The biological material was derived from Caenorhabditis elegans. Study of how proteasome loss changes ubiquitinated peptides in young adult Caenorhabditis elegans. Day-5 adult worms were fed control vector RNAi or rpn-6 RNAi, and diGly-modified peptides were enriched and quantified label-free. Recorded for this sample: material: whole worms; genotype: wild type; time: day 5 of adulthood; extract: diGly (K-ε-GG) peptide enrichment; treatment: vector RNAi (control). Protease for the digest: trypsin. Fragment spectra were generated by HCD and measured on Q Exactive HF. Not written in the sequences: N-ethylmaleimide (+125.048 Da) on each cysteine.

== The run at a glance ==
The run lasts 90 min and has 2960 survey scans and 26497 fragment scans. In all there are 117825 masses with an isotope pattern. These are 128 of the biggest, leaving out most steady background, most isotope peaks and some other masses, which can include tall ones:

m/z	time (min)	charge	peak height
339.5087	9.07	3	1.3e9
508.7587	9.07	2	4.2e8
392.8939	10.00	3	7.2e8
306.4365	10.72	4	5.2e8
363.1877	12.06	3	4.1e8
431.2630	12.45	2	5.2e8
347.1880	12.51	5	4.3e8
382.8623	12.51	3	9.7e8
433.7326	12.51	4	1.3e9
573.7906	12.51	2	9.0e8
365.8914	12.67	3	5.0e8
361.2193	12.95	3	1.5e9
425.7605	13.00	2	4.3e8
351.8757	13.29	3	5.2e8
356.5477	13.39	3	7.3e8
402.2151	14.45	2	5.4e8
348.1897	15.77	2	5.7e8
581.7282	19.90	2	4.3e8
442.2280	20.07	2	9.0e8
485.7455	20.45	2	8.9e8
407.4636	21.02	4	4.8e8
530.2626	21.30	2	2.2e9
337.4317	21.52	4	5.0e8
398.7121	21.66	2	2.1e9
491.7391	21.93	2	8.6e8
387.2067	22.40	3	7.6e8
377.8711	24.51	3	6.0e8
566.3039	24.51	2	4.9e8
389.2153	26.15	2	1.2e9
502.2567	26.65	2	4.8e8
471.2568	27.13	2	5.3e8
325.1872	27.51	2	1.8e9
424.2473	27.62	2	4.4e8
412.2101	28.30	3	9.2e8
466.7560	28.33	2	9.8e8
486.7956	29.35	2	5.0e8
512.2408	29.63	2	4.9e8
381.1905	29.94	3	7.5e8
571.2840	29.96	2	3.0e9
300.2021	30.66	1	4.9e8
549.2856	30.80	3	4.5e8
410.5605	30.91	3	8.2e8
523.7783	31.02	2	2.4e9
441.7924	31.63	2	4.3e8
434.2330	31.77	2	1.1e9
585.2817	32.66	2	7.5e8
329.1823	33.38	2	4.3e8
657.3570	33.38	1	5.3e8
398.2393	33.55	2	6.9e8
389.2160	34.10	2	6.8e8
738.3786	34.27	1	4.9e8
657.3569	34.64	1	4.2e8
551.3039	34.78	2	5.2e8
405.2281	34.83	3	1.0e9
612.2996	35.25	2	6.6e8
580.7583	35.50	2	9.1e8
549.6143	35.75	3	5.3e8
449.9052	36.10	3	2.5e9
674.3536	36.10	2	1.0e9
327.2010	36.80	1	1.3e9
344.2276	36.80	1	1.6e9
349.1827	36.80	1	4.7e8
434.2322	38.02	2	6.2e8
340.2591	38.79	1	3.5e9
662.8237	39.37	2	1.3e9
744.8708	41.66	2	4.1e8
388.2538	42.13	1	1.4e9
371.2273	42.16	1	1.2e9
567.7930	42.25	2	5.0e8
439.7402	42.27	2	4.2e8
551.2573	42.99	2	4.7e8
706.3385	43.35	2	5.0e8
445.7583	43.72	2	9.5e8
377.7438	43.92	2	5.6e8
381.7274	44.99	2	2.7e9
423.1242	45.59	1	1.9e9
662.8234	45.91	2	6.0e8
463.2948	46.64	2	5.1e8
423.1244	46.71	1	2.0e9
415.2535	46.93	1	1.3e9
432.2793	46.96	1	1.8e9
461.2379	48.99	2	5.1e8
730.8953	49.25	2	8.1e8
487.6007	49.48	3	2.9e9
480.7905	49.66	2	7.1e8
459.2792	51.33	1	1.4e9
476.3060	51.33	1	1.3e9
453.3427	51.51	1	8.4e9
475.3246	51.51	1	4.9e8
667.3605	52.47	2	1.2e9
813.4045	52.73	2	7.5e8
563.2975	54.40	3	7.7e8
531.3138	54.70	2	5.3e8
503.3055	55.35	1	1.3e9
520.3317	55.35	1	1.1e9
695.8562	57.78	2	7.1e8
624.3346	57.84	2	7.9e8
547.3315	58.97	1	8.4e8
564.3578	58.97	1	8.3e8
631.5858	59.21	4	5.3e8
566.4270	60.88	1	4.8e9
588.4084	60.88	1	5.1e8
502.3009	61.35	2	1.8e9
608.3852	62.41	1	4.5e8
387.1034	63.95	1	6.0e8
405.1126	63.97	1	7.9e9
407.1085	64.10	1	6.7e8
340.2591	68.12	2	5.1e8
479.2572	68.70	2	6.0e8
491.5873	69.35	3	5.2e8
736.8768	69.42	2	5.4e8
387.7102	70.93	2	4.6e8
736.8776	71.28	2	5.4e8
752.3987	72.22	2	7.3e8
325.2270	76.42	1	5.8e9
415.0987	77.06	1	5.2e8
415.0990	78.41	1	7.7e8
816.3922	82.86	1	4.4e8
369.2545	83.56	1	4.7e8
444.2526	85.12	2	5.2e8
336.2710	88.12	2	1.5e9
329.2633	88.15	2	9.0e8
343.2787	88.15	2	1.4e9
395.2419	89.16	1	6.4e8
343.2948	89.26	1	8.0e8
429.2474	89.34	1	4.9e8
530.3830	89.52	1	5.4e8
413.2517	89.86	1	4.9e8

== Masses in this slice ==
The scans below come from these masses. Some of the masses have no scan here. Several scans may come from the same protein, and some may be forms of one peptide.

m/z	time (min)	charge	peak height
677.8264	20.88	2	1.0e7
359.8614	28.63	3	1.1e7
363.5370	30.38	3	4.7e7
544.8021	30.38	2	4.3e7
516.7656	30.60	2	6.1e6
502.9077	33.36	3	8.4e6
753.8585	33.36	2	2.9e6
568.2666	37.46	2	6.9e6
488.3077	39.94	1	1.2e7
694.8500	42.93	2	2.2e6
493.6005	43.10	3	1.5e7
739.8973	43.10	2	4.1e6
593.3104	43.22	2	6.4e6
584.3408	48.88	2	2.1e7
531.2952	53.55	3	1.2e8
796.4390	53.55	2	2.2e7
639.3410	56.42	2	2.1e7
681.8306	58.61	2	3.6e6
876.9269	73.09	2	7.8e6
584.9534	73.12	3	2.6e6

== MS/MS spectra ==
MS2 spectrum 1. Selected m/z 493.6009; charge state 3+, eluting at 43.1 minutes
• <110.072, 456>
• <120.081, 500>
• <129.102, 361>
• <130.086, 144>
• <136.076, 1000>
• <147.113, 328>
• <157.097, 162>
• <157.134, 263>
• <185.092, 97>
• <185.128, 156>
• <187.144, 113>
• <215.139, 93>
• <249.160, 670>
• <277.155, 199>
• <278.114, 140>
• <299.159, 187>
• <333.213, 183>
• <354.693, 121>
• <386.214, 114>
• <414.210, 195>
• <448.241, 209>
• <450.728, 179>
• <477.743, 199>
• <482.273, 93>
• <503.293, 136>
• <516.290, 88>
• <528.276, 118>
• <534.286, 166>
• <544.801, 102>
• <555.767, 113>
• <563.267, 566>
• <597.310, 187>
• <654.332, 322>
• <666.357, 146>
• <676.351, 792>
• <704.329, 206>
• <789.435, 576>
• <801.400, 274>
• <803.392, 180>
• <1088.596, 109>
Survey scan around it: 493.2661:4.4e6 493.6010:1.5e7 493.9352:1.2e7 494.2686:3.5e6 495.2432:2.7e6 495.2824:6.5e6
Candidate: IYNGK(gg)ILDDSVK - 99%
What each peak is: y1 +K = 147.113 | y3 +SV = 333.213 | y4 +D = 448.241 | y5 +D = 563.267 | y6 +L = 676.351 | y7 +I = 789.435 | y8++ +K(gg) = 516.290 | y9 +G = 1088.596 | y9++ = 544.801 | b2 +IY = 277.155 | y1-H2O = 129.102 | y1-NH3 = 130.086 | y7-H2O++ = 386.214 | a2 = 249.160 | YN internal = 278.114 | NGK(gg) internal = 414.210 | imm. Y = 136.076

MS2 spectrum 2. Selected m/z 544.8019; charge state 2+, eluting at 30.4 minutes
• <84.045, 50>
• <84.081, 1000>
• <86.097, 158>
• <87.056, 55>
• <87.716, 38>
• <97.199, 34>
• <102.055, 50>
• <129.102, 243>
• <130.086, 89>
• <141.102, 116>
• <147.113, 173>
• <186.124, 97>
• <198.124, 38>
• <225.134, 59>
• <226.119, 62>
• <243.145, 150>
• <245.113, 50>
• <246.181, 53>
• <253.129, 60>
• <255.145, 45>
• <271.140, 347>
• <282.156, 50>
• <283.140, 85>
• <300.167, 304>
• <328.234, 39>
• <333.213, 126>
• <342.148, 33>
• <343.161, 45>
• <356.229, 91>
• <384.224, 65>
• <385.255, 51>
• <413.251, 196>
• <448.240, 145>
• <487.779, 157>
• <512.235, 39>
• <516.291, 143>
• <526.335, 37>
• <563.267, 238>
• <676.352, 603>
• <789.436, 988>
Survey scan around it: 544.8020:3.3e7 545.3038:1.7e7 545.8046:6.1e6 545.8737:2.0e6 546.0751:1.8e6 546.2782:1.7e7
Compared with scan 1, the neutral mass is about 390.19 Da lighter. The peaks in common include scan 1's y1, y3, y4, y5, y6 and y7.
Candidate: NGKILDDSVK - 99%
What each peak is: y1 +K = 147.113 | y2 +V = 246.181 | y3 +S = 333.213 | y4 +D = 448.240 | y5 +D = 563.267 | y6 +L = 676.352 | y7 +I = 789.436 | y9++ +GK = 487.779 | b3 +NGK = 300.167 | b4 +I = 413.251 | b5 +L = 526.335 | y1-H2O = 129.102 | y1-NH3 = 130.086 | b3-H2O = 282.156 | b3-NH3 = 283.140 | a1 = 87.056 | a4 = 385.255 | GK internal = 186.124 | imm. K-NH3 = 84.081 | imm. L/I = 86.097

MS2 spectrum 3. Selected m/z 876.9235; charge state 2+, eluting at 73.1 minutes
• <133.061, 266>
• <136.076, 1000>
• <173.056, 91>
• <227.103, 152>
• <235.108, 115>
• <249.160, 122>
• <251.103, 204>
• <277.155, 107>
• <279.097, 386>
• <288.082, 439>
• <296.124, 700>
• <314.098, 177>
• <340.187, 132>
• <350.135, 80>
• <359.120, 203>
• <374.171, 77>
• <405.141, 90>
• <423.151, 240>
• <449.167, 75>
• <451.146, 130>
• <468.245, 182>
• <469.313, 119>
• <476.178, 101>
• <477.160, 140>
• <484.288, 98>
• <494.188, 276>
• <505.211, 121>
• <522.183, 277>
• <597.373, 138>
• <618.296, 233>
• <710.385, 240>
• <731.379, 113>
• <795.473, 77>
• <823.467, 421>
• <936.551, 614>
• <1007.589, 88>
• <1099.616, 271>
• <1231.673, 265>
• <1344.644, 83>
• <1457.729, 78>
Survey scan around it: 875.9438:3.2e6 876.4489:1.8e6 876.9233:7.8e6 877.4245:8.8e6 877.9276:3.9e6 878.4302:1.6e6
Candidate: GDDYAPELQK(gg)LIYN - 99%
What each peak is: y1 +N = 133.061 | y2 +Y = 296.124 | y9 = 1231.673 | b2 +GD = 173.056 | b3 +D = 288.082 | b4 +Y = 451.146 | b5 +A = 522.183 | b11 = 1344.644 | b12 +I = 1457.729 | y2-NH3 = 279.097 | a4 = 423.151 | a5 = 494.188 | PE internal = 227.103 | YA internal = 235.108 | IY-CO internal = 249.160 | IY internal = 277.155 | PEL internal = 340.187 | DYA internal = 350.135 | PELQ internal = 468.245 | K(gg)LI internal = 469.313 | LQK(gg) internal = 484.288 | LQK(gg)L internal = 597.373 | PELQK(gg) internal = 710.385 | PELQK(gg)L internal = 823.467 | imm. Y = 136.076

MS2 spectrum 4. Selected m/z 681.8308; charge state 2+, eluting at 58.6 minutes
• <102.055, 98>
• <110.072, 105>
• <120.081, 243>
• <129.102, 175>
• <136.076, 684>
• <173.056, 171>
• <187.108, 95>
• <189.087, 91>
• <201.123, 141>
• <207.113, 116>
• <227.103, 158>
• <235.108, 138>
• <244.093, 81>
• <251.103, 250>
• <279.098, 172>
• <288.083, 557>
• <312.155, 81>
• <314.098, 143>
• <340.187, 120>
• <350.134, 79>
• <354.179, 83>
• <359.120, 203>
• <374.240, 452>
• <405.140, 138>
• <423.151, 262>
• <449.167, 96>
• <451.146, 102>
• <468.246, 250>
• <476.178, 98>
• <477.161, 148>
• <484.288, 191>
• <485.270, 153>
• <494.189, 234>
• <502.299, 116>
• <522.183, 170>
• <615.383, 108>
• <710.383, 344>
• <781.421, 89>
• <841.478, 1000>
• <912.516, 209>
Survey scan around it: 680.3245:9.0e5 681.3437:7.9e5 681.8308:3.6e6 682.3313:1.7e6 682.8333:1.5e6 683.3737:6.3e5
Relative to scan 3, this peptide measures about 390.19 Da lighter. The peaks in common include scan 3's b2, b3, b4 and b5. Shifted by that mass: that scan's y9 to 841.478 (y6 here).
Candidate: GDDYAPELQK(gg)L - 99%
What each peak is: y2 +K(gg)L = 374.240 | y3 +Q = 502.299 | y4 +L = 615.383 | y6 +PE = 841.478 | y7 +A = 912.516 | b2 +GD = 173.056 | b3 +D = 288.083 | b4 +Y = 451.146 | b5 +A = 522.183 | y3-H2O = 484.288 | y3-NH3 = 485.270 | a4 = 423.151 | a5 = 494.189 | YA-CO internal = 207.113 | PE internal = 227.103 | YA internal = 235.108 | DY-CO internal = 251.103 | DY internal = 279.098 | PEL internal = 340.187 | DYA internal = 350.134 | PELQ internal = 468.246 | PELQK(gg) internal = 710.383 | imm. E = 102.055 | imm. Y = 136.076

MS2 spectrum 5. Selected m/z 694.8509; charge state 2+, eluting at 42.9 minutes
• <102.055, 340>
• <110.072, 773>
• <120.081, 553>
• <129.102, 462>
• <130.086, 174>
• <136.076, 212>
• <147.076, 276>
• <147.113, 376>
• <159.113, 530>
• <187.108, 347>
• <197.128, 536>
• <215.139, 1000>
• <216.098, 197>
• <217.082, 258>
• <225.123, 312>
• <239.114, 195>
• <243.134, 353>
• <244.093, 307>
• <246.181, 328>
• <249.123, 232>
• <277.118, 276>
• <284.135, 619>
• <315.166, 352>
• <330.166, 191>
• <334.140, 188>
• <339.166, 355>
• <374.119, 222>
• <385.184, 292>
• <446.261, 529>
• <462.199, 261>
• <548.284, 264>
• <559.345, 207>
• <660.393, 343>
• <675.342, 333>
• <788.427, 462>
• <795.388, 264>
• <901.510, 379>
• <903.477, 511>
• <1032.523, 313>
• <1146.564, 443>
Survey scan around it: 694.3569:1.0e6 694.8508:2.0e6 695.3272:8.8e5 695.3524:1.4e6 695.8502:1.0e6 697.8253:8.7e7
Candidate: ELNEDQTIAEVK - 99%
What each peak is: y1 +K = 147.113 | y2 +V = 246.181 | y4 +AE = 446.261 | y5 +I = 559.345 | y6 +T = 660.393 | y8 +DQ = 903.477 | y9 +E = 1032.523 | y10 +N = 1146.564 | b2 +EL = 243.134 | y1-H2O = 129.102 | y1-NH3 = 130.086 | b2-H2O = 225.123 | b3-H2O = 339.166 | a1 = 102.055 | a2 = 215.139

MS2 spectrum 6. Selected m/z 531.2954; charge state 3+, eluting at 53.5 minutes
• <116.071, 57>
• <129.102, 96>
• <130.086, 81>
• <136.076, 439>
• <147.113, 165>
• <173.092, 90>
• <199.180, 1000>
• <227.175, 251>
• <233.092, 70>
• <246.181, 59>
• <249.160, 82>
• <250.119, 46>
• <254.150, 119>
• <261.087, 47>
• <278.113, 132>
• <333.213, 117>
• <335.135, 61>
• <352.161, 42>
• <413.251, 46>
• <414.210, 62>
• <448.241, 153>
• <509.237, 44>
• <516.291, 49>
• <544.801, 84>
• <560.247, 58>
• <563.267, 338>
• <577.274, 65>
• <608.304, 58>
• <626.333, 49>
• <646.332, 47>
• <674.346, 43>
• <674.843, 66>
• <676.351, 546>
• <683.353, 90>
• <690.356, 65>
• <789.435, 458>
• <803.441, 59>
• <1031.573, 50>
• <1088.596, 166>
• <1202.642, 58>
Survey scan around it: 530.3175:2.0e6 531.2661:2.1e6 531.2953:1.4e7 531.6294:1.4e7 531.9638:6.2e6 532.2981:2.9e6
Compared with scan 1, this peptide measures about 113.08 Da heavier. Recurring here: that scan's y3, y4, y5, y6, y7, y8++, y9 and y9++.
Candidate: LIYNGK(gg)ILDDSVK - 99%
What each peak is: y1 +K = 147.113 | y2 +V = 246.181 | y3 +S = 333.213 | y4 +D = 448.241 | y5 +D = 563.267 | y6 +L = 676.351 | y7 +I = 789.435 | y8 +K(gg) = 1031.573 | y8++ = 516.291 | y9 +G = 1088.596 | y9++ = 544.801 | y10 +N = 1202.642 | y11++ +Y = 683.353 | b2 +LI = 227.175 | b6 = 803.441 | y1-H2O = 129.102 | y1-NH3 = 130.086 | y11-H2O++ = 674.346 | y11-NH3++ = 674.843 | a2 = 199.180 | YN-CO internal = 250.119 | YN internal = 278.113 | YNG internal = 335.135 | GK(gg)I internal = 413.251 | NGK(gg) internal = 414.210 | YNGK(gg) internal = 577.274 | imm. Y = 136.076

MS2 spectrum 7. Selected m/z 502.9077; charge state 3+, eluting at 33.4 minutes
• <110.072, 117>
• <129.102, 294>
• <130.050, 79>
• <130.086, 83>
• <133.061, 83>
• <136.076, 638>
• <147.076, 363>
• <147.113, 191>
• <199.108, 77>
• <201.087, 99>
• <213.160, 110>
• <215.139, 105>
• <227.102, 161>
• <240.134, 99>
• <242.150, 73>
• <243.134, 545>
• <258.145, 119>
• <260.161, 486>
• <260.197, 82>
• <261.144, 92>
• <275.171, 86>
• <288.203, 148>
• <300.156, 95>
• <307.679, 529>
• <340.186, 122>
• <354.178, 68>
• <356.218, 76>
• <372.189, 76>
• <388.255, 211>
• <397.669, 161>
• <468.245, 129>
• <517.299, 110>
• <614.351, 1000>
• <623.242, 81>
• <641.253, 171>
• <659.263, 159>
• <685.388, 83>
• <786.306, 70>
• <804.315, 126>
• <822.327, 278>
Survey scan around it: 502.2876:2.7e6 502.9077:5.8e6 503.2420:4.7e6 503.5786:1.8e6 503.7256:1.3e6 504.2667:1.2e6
Candidate: EK(gg)GDDYAPELQK - 99%
What each peak is: y1 +K = 147.113 | y2 +Q = 275.171 | y3 +L = 388.255 | y4 +E = 517.299 | y5 +P = 614.351 | y5++ = 307.679 | y6 +A = 685.388 | b2 +EK(gg) = 372.189 | b5 +GDD = 659.263 | b6 +Y = 822.327 | y1-H2O = 129.102 | y1-NH3 = 130.086 | y2-NH3 = 258.145 | b2-H2O = 354.178 | b5-H2O = 641.253 | b6-H2O = 804.315 | PE-CO internal = 199.108 | EL-CO internal = 215.139 | PE internal = 227.102 | LQ internal = 242.150 | EL internal = 243.134 | PEL internal = 340.186 | PELQ internal = 468.245 | imm. Y = 136.076

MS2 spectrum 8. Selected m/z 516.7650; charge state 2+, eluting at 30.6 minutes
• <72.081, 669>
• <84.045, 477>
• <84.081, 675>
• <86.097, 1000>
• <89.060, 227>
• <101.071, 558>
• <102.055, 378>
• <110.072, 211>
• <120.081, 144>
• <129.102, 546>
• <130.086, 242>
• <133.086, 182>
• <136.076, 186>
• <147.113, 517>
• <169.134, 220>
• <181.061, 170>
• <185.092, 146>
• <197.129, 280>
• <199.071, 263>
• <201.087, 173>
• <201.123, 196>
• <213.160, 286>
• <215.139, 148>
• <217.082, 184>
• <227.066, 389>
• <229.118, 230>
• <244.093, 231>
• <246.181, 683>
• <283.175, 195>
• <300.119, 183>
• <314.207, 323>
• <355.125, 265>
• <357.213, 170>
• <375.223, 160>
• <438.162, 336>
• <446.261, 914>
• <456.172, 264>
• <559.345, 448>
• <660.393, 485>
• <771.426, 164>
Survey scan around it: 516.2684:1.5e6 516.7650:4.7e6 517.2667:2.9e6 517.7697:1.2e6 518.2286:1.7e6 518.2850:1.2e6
Against scan 5, this peptide measures about 356.17 Da lighter. Recurring here: scan 5's y1, y2, y4, y5 and y6.
Candidate: EDQTIAEVK - 99%
What each peak is: y1 +K = 147.113 | y2 +V = 246.181 | y3 +E = 375.223 | y4 +A = 446.261 | y5 +I = 559.345 | y6 +T = 660.393 | y1-H2O = 129.102 | y1-NH3 = 130.086 | y3-H2O = 357.213 | y7-NH3 = 771.426 | b2-H2O = 227.066 | b3-H2O = 355.125 | b4-H2O = 456.172 | a1 = 102.055 | a2 = 217.082 | TI-H2O internal = 197.129 | AE internal = 201.087 | EV-CO internal = 201.123 | TI internal = 215.139 | EV internal = 229.118 | DQ internal = 244.093 | imm. V = 72.081 | imm. E-H2O = 84.045 | imm. K-NH3 = 84.081 | imm. L/I = 86.097 | imm. Q = 101.071

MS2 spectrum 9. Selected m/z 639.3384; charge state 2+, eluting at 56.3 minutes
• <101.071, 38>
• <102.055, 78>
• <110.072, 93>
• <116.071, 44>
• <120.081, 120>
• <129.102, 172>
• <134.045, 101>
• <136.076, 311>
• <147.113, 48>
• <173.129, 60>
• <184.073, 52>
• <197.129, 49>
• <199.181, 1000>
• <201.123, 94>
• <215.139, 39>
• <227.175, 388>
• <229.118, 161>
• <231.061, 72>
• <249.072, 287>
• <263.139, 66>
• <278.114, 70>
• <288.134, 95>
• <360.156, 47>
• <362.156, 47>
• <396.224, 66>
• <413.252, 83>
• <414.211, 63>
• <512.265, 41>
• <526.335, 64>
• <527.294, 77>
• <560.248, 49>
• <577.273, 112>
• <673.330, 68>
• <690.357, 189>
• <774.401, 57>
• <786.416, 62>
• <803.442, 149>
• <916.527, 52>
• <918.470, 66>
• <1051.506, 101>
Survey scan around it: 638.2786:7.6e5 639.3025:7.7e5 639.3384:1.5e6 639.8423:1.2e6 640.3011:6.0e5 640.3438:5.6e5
Relative to scan 6, the neutral mass is about 314.20 Da lighter. Recurring here: scan 6's b2 and b6. Moved by the same mass: that scan's y5 to 249.072 (y2 here), y6 to 362.156 (y3 here), y9 to 774.401 (y6 here).
Candidate: LIYNGK(gg)ILDD - 99%
What each peak is: y1 +D = 134.045 | y2 +D = 249.072 | y3 +L = 362.156 | y6 +GK(gg)I = 774.401 | y8 +YN = 1051.506 | b2 +LI = 227.175 | b6 = 803.442 | b7 +I = 916.527 | y2-H2O = 231.061 | b6-NH3 = 786.416 | a2 = 199.181 | LD-CO internal = 201.123 | LD internal = 229.118 | YN internal = 278.114 | GK(gg)I internal = 413.252 | NGK(gg) internal = 414.211 | GK(gg)IL internal = 526.335 | NGK(gg)I internal = 527.294 | YNGK(gg) internal = 577.273 | imm. Y = 136.076

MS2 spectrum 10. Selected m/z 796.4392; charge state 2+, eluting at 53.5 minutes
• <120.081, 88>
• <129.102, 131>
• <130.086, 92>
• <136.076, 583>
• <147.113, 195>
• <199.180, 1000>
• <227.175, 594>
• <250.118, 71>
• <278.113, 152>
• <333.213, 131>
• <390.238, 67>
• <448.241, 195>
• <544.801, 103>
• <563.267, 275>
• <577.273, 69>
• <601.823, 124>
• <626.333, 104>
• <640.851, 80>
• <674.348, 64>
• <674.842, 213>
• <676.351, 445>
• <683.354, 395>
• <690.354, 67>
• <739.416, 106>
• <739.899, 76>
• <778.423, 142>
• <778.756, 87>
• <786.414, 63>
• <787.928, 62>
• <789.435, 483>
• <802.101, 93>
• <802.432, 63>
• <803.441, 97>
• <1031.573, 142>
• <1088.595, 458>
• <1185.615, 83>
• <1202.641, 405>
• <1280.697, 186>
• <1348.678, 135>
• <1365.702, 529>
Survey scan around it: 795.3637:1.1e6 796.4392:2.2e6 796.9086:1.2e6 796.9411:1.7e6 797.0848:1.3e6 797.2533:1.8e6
The same neutral mass as scan 6, at another charge and at about the same time. The peaks in common include that scan's y5, y6, y7, y8, y9, y9++, y10 and y11++.
Candidate: LIYNGK(gg)ILDDSVK - 99%
What each peak is: y1 +K = 147.113 | y3 +SV = 333.213 | y4 +D = 448.241 | y5 +D = 563.267 | y6 +L = 676.351 | y7 +I = 789.435 | y8 +K(gg) = 1031.573 | y9 +G = 1088.595 | y9++ = 544.801 | y10 +N = 1202.641 | y10++ = 601.823 | y11 +Y = 1365.702 | y11++ = 683.354 | y12++ +I = 739.899 | b2 +LI = 227.175 | b3 +Y = 390.238 | b6 +NGK(gg) = 803.441 | y1-H2O = 129.102 | y1-NH3 = 130.086 | y10-NH3 = 1185.615 | y11-NH3 = 1348.678 | y11-H2O++ = 674.348 | y11-NH3++ = 674.842 | b6-NH3 = 786.414 | a2 = 199.180 | precursor-NH3++ = 787.928 | YN-CO internal = 250.118 | YN internal = 278.113 | YNGK(gg) internal = 577.273 | imm. Y = 136.076

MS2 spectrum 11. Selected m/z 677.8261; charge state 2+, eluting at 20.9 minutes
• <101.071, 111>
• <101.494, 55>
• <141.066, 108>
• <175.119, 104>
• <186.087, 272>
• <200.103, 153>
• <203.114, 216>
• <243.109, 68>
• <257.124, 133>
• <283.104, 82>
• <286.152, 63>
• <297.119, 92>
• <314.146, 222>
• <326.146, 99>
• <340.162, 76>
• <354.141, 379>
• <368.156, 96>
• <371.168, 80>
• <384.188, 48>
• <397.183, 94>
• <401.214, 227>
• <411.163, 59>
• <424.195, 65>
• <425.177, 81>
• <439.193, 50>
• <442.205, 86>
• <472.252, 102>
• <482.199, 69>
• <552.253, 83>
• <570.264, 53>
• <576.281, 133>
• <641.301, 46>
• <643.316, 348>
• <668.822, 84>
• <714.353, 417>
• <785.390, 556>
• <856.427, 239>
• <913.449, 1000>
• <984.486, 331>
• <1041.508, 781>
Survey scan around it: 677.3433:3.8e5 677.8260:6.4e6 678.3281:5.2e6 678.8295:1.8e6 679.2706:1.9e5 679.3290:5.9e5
Candidate: GGAQGAGAAAGNAPER - 99%
What each peak is: y1 +R = 175.119 | y3 +PE = 401.214 | y4 +A = 472.252 | y6 +GN = 643.316 | y7 +A = 714.353 | y8 +A = 785.390 | y9 +A = 856.427 | y10 +G = 913.449 | y11 +A = 984.486 | y12 +G = 1041.508 | b3 +GGA = 186.087 | b4 +Q = 314.146 | b5 +G = 371.168 | b6 +A = 442.205 | b8 +GA = 570.264 | b9 +A = 641.301 | y2-H2O = 286.152 | y3-NH3 = 384.188 | y13-H2O++ = 576.281 | b4-NH3 = 297.119 | b5-NH3 = 354.141 | b6-H2O = 424.195 | b6-NH3 = 425.177 | b7-NH3 = 482.199 | b8-H2O = 552.253 | precursor-H2O++ = 668.822 | AQ internal = 200.103 | AGN internal = 243.109 | GAQ internal = 257.124 | GNAP internal = 340.162 | imm. Q = 101.071

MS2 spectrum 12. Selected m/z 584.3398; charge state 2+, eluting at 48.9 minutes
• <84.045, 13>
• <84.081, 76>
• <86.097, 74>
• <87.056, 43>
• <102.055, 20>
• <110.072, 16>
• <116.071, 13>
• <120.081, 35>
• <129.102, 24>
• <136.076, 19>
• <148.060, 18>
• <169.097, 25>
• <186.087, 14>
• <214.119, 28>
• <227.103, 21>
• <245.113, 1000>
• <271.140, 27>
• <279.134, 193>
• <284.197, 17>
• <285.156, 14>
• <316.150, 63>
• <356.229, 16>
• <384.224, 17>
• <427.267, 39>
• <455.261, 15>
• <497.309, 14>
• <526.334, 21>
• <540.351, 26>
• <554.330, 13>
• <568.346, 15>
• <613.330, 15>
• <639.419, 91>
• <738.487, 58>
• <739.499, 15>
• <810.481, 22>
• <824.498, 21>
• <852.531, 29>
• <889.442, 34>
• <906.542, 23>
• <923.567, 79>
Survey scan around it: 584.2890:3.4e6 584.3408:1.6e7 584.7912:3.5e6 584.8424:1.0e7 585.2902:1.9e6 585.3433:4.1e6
Candidate: IK(gg)AIVVNAPE - 99%
What each peak is: y1 +E = 148.060 | y2 +P = 245.113 | y3 +A = 316.150 | b2 +IK(gg) = 356.229 | b3 +A = 427.267 | b4 +I = 540.351 | b5 +V = 639.419 | b6 +V = 738.487 | b7 +N = 852.531 | b8 +A = 923.567 | y2-H2O = 227.103 | b8-NH3 = 906.542 | AP internal = 169.097 | NA internal = 186.087 | VN internal = 214.119 | AIV internal = 284.197 | VNA internal = 285.156 | VVNA internal = 384.224 | K(gg)AIV internal = 526.334 | imm. E-H2O = 84.045 | imm. L/I = 86.097 | imm. N = 87.056 | imm. E = 102.055

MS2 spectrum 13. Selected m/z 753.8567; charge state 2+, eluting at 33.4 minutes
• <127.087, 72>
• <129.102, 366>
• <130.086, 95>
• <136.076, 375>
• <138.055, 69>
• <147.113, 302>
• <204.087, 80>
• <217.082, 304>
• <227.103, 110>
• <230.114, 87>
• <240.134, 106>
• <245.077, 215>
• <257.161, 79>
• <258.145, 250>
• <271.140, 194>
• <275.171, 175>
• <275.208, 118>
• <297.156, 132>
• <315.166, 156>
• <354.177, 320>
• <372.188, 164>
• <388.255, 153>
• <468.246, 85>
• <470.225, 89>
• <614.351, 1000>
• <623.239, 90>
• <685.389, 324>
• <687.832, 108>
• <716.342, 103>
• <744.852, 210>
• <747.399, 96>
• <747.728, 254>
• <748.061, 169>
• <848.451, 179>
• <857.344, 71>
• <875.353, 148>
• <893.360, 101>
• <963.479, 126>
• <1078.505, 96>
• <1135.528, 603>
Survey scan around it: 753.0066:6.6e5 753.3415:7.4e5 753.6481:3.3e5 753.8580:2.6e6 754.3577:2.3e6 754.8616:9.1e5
Same neutral mass as scan 7, at another charge and at about the same time. Shared peaks include that scan's b2, y1, y2, y3, y5 and y6.
Candidate: EK(gg)GDDYAPELQK - 99%
What each peak is: y1 +K = 147.113 | y2 +Q = 275.171 | y3 +L = 388.255 | y5 +PE = 614.351 | y6 +A = 685.389 | y7 +Y = 848.451 | y8 +D = 963.479 | y9 +D = 1078.505 | y10 +G = 1135.528 | b2 +EK(gg) = 372.188 | b7 = 893.360 | y1-H2O = 129.102 | y1-NH3 = 130.086 | y2-H2O = 257.161 | y2-NH3 = 258.145 | b2-H2O = 354.177 | b7-H2O = 875.353 | precursor-H2O++ = 744.852 | PE internal = 227.103 | PELQ internal = 468.246 | imm. Y = 136.076

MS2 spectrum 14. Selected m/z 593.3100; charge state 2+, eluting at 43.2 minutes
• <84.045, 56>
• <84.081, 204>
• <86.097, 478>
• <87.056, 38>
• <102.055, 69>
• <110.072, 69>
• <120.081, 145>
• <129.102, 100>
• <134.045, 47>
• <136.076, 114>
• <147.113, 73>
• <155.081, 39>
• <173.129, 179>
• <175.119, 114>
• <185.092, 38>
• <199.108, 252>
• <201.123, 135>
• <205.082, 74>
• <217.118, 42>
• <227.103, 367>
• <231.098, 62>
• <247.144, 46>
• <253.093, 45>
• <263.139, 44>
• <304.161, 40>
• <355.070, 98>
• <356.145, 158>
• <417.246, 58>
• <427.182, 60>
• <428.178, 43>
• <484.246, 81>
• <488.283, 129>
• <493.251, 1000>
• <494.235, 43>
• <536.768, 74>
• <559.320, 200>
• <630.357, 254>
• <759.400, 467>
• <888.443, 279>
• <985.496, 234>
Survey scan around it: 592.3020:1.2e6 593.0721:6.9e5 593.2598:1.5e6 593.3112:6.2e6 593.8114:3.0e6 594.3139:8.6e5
Candidate: LSPEEAAAIER - 99%
What each peak is: y1 +R = 175.119 | y2 +E = 304.161 | y3 +I = 417.246 | y4 +A = 488.283 | y5 +A = 559.320 | y6 +A = 630.357 | y7 +E = 759.400 | y8 +E = 888.443 | y9 +P = 985.496 | y9++ = 493.251 | y10++ +S = 536.768 | b2 +LS = 201.123 | y9-H2O++ = 484.246 | a2 = 173.129 | SP internal = 185.092 | PE-CO internal = 199.108 | PE internal = 227.103 | PEE internal = 356.145 | PEEA internal = 427.182 | imm. E-H2O = 84.045 | imm. L/I = 86.097 | imm. E = 102.055

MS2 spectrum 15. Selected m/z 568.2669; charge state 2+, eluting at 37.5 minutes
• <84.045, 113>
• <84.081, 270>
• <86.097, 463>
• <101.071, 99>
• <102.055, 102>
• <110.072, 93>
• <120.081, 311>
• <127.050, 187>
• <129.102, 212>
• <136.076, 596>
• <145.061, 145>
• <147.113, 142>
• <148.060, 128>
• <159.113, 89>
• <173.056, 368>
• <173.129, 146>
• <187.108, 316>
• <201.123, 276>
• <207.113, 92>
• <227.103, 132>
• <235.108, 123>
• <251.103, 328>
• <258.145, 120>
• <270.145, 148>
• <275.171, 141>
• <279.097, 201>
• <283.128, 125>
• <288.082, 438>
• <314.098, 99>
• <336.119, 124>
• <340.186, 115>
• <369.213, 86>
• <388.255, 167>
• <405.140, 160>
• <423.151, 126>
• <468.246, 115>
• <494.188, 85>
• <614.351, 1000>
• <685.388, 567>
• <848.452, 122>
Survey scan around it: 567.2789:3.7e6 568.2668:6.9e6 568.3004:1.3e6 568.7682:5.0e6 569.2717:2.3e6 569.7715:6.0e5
Relative to scan 4, the neutral mass is about 227.13 Da lighter. Recurring here: scan 4's b2 and b3. Shifted by that mass: that scan's y2 to 147.113 (y1 here), y3 to 275.171 (y2 here), y4 to 388.255 (y3 here), y6 to 614.351 (y5 here), y7 to 685.388 (y6 here).
Candidate: GDDYAPELQK - 99%
What each peak is: y1 +K = 147.113 | y2 +Q = 275.171 | y3 +L = 388.255 | y5 +PE = 614.351 | y6 +A = 685.388 | y7 +Y = 848.452 | b2 +GD = 173.056 | b3 +D = 288.082 | y1-H2O = 129.102 | y2-NH3 = 258.145 | a2 = 145.061 | YA-CO internal = 207.113 | PE internal = 227.103 | YA internal = 235.108 | DY-CO internal = 251.103 | DY internal = 279.097 | PEL internal = 340.186 | PELQ internal = 468.246 | imm. E-H2O = 84.045 | imm. K-NH3 = 84.081 | imm. L/I = 86.097 | imm. Q = 101.071 | imm. E = 102.055 | imm. Y = 136.076

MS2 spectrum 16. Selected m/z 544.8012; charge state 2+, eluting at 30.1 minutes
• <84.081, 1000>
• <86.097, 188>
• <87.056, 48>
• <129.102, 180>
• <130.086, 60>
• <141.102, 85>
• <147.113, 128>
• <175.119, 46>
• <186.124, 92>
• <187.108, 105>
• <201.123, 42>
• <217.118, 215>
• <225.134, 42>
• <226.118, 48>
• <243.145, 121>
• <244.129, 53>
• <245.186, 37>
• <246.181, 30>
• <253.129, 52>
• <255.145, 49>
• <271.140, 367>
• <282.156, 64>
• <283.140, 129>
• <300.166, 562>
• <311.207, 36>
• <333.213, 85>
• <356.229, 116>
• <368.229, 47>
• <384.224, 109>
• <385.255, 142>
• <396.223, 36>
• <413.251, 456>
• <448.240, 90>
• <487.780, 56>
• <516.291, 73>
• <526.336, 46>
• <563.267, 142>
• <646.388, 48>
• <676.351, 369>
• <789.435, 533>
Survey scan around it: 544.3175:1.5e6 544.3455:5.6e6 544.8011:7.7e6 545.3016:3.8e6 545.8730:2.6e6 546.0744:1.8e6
The same precursor as scan 2 and at about the same time. The peaks in common include scan 2's y1, y2, y3, y4, y5, y6, y7 and y9++.
Candidate: NGKILDDSVK - 99%
What each peak is: y1 +K = 147.113 | y2 +V = 246.181 | y3 +S = 333.213 | y4 +D = 448.240 | y5 +D = 563.267 | y6 +L = 676.351 | y7 +I = 789.435 | y9++ +GK = 487.780 | b3 +NGK = 300.166 | b4 +I = 413.251 | b5 +L = 526.336 | y1-H2O = 129.102 | y1-NH3 = 130.086 | b3-H2O = 282.156 | b3-NH3 = 283.140 | b4-NH3 = 396.223 | a1 = 87.056 | a4 = 385.255 | GK internal = 186.124 | SV internal = 187.108 | imm. K-NH3 = 84.081 | imm. L/I = 86.097

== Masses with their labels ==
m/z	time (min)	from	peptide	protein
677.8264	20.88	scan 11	GGAQGAGAAAGNAPER	rad-23
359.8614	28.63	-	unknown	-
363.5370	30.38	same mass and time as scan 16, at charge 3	NGKILDDSVK	rad-23
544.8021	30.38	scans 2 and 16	NGKILDDSVK	rad-23
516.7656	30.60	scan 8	EDQTIAEVK	rad-23
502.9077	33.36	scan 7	EK(gg)GDDYAPELQK	rad-23
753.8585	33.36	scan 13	EK(gg)GDDYAPELQK	rad-23
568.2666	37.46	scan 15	GDDYAPELQK	rad-23
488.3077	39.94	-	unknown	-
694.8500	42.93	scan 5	ELNEDQTIAEVK	rad-23
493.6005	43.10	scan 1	IYNGK(gg)ILDDSVK	rad-23
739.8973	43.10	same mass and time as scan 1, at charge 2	IYNGK(gg)ILDDSVK	rad-23
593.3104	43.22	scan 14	LSPEEAAAIER	rad-23
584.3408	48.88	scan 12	IK(gg)AIVVNAPE	rad-23
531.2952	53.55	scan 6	LIYNGK(gg)ILDDSVK	rad-23
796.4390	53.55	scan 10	LIYNGK(gg)ILDDSVK	rad-23
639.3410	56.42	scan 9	LIYNGK(gg)ILDD	rad-23
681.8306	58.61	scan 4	GDDYAPELQK(gg)L	rad-23
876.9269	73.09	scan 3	GDDYAPELQK(gg)LIYN	rad-23
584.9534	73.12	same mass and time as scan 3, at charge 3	GDDYAPELQK(gg)LIYN	rad-23

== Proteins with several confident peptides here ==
- Scans 1, 2, 3, 4, 5, 6, 7, 8, 9, 10, 11, 12, 13, 14, 15 and 16: 13 peptides of UV excision repair protein RAD23 (rad-23, Q23451). These scans cover residues 18-29, 35-59, 250-265 and 275-295 of its 323 residues.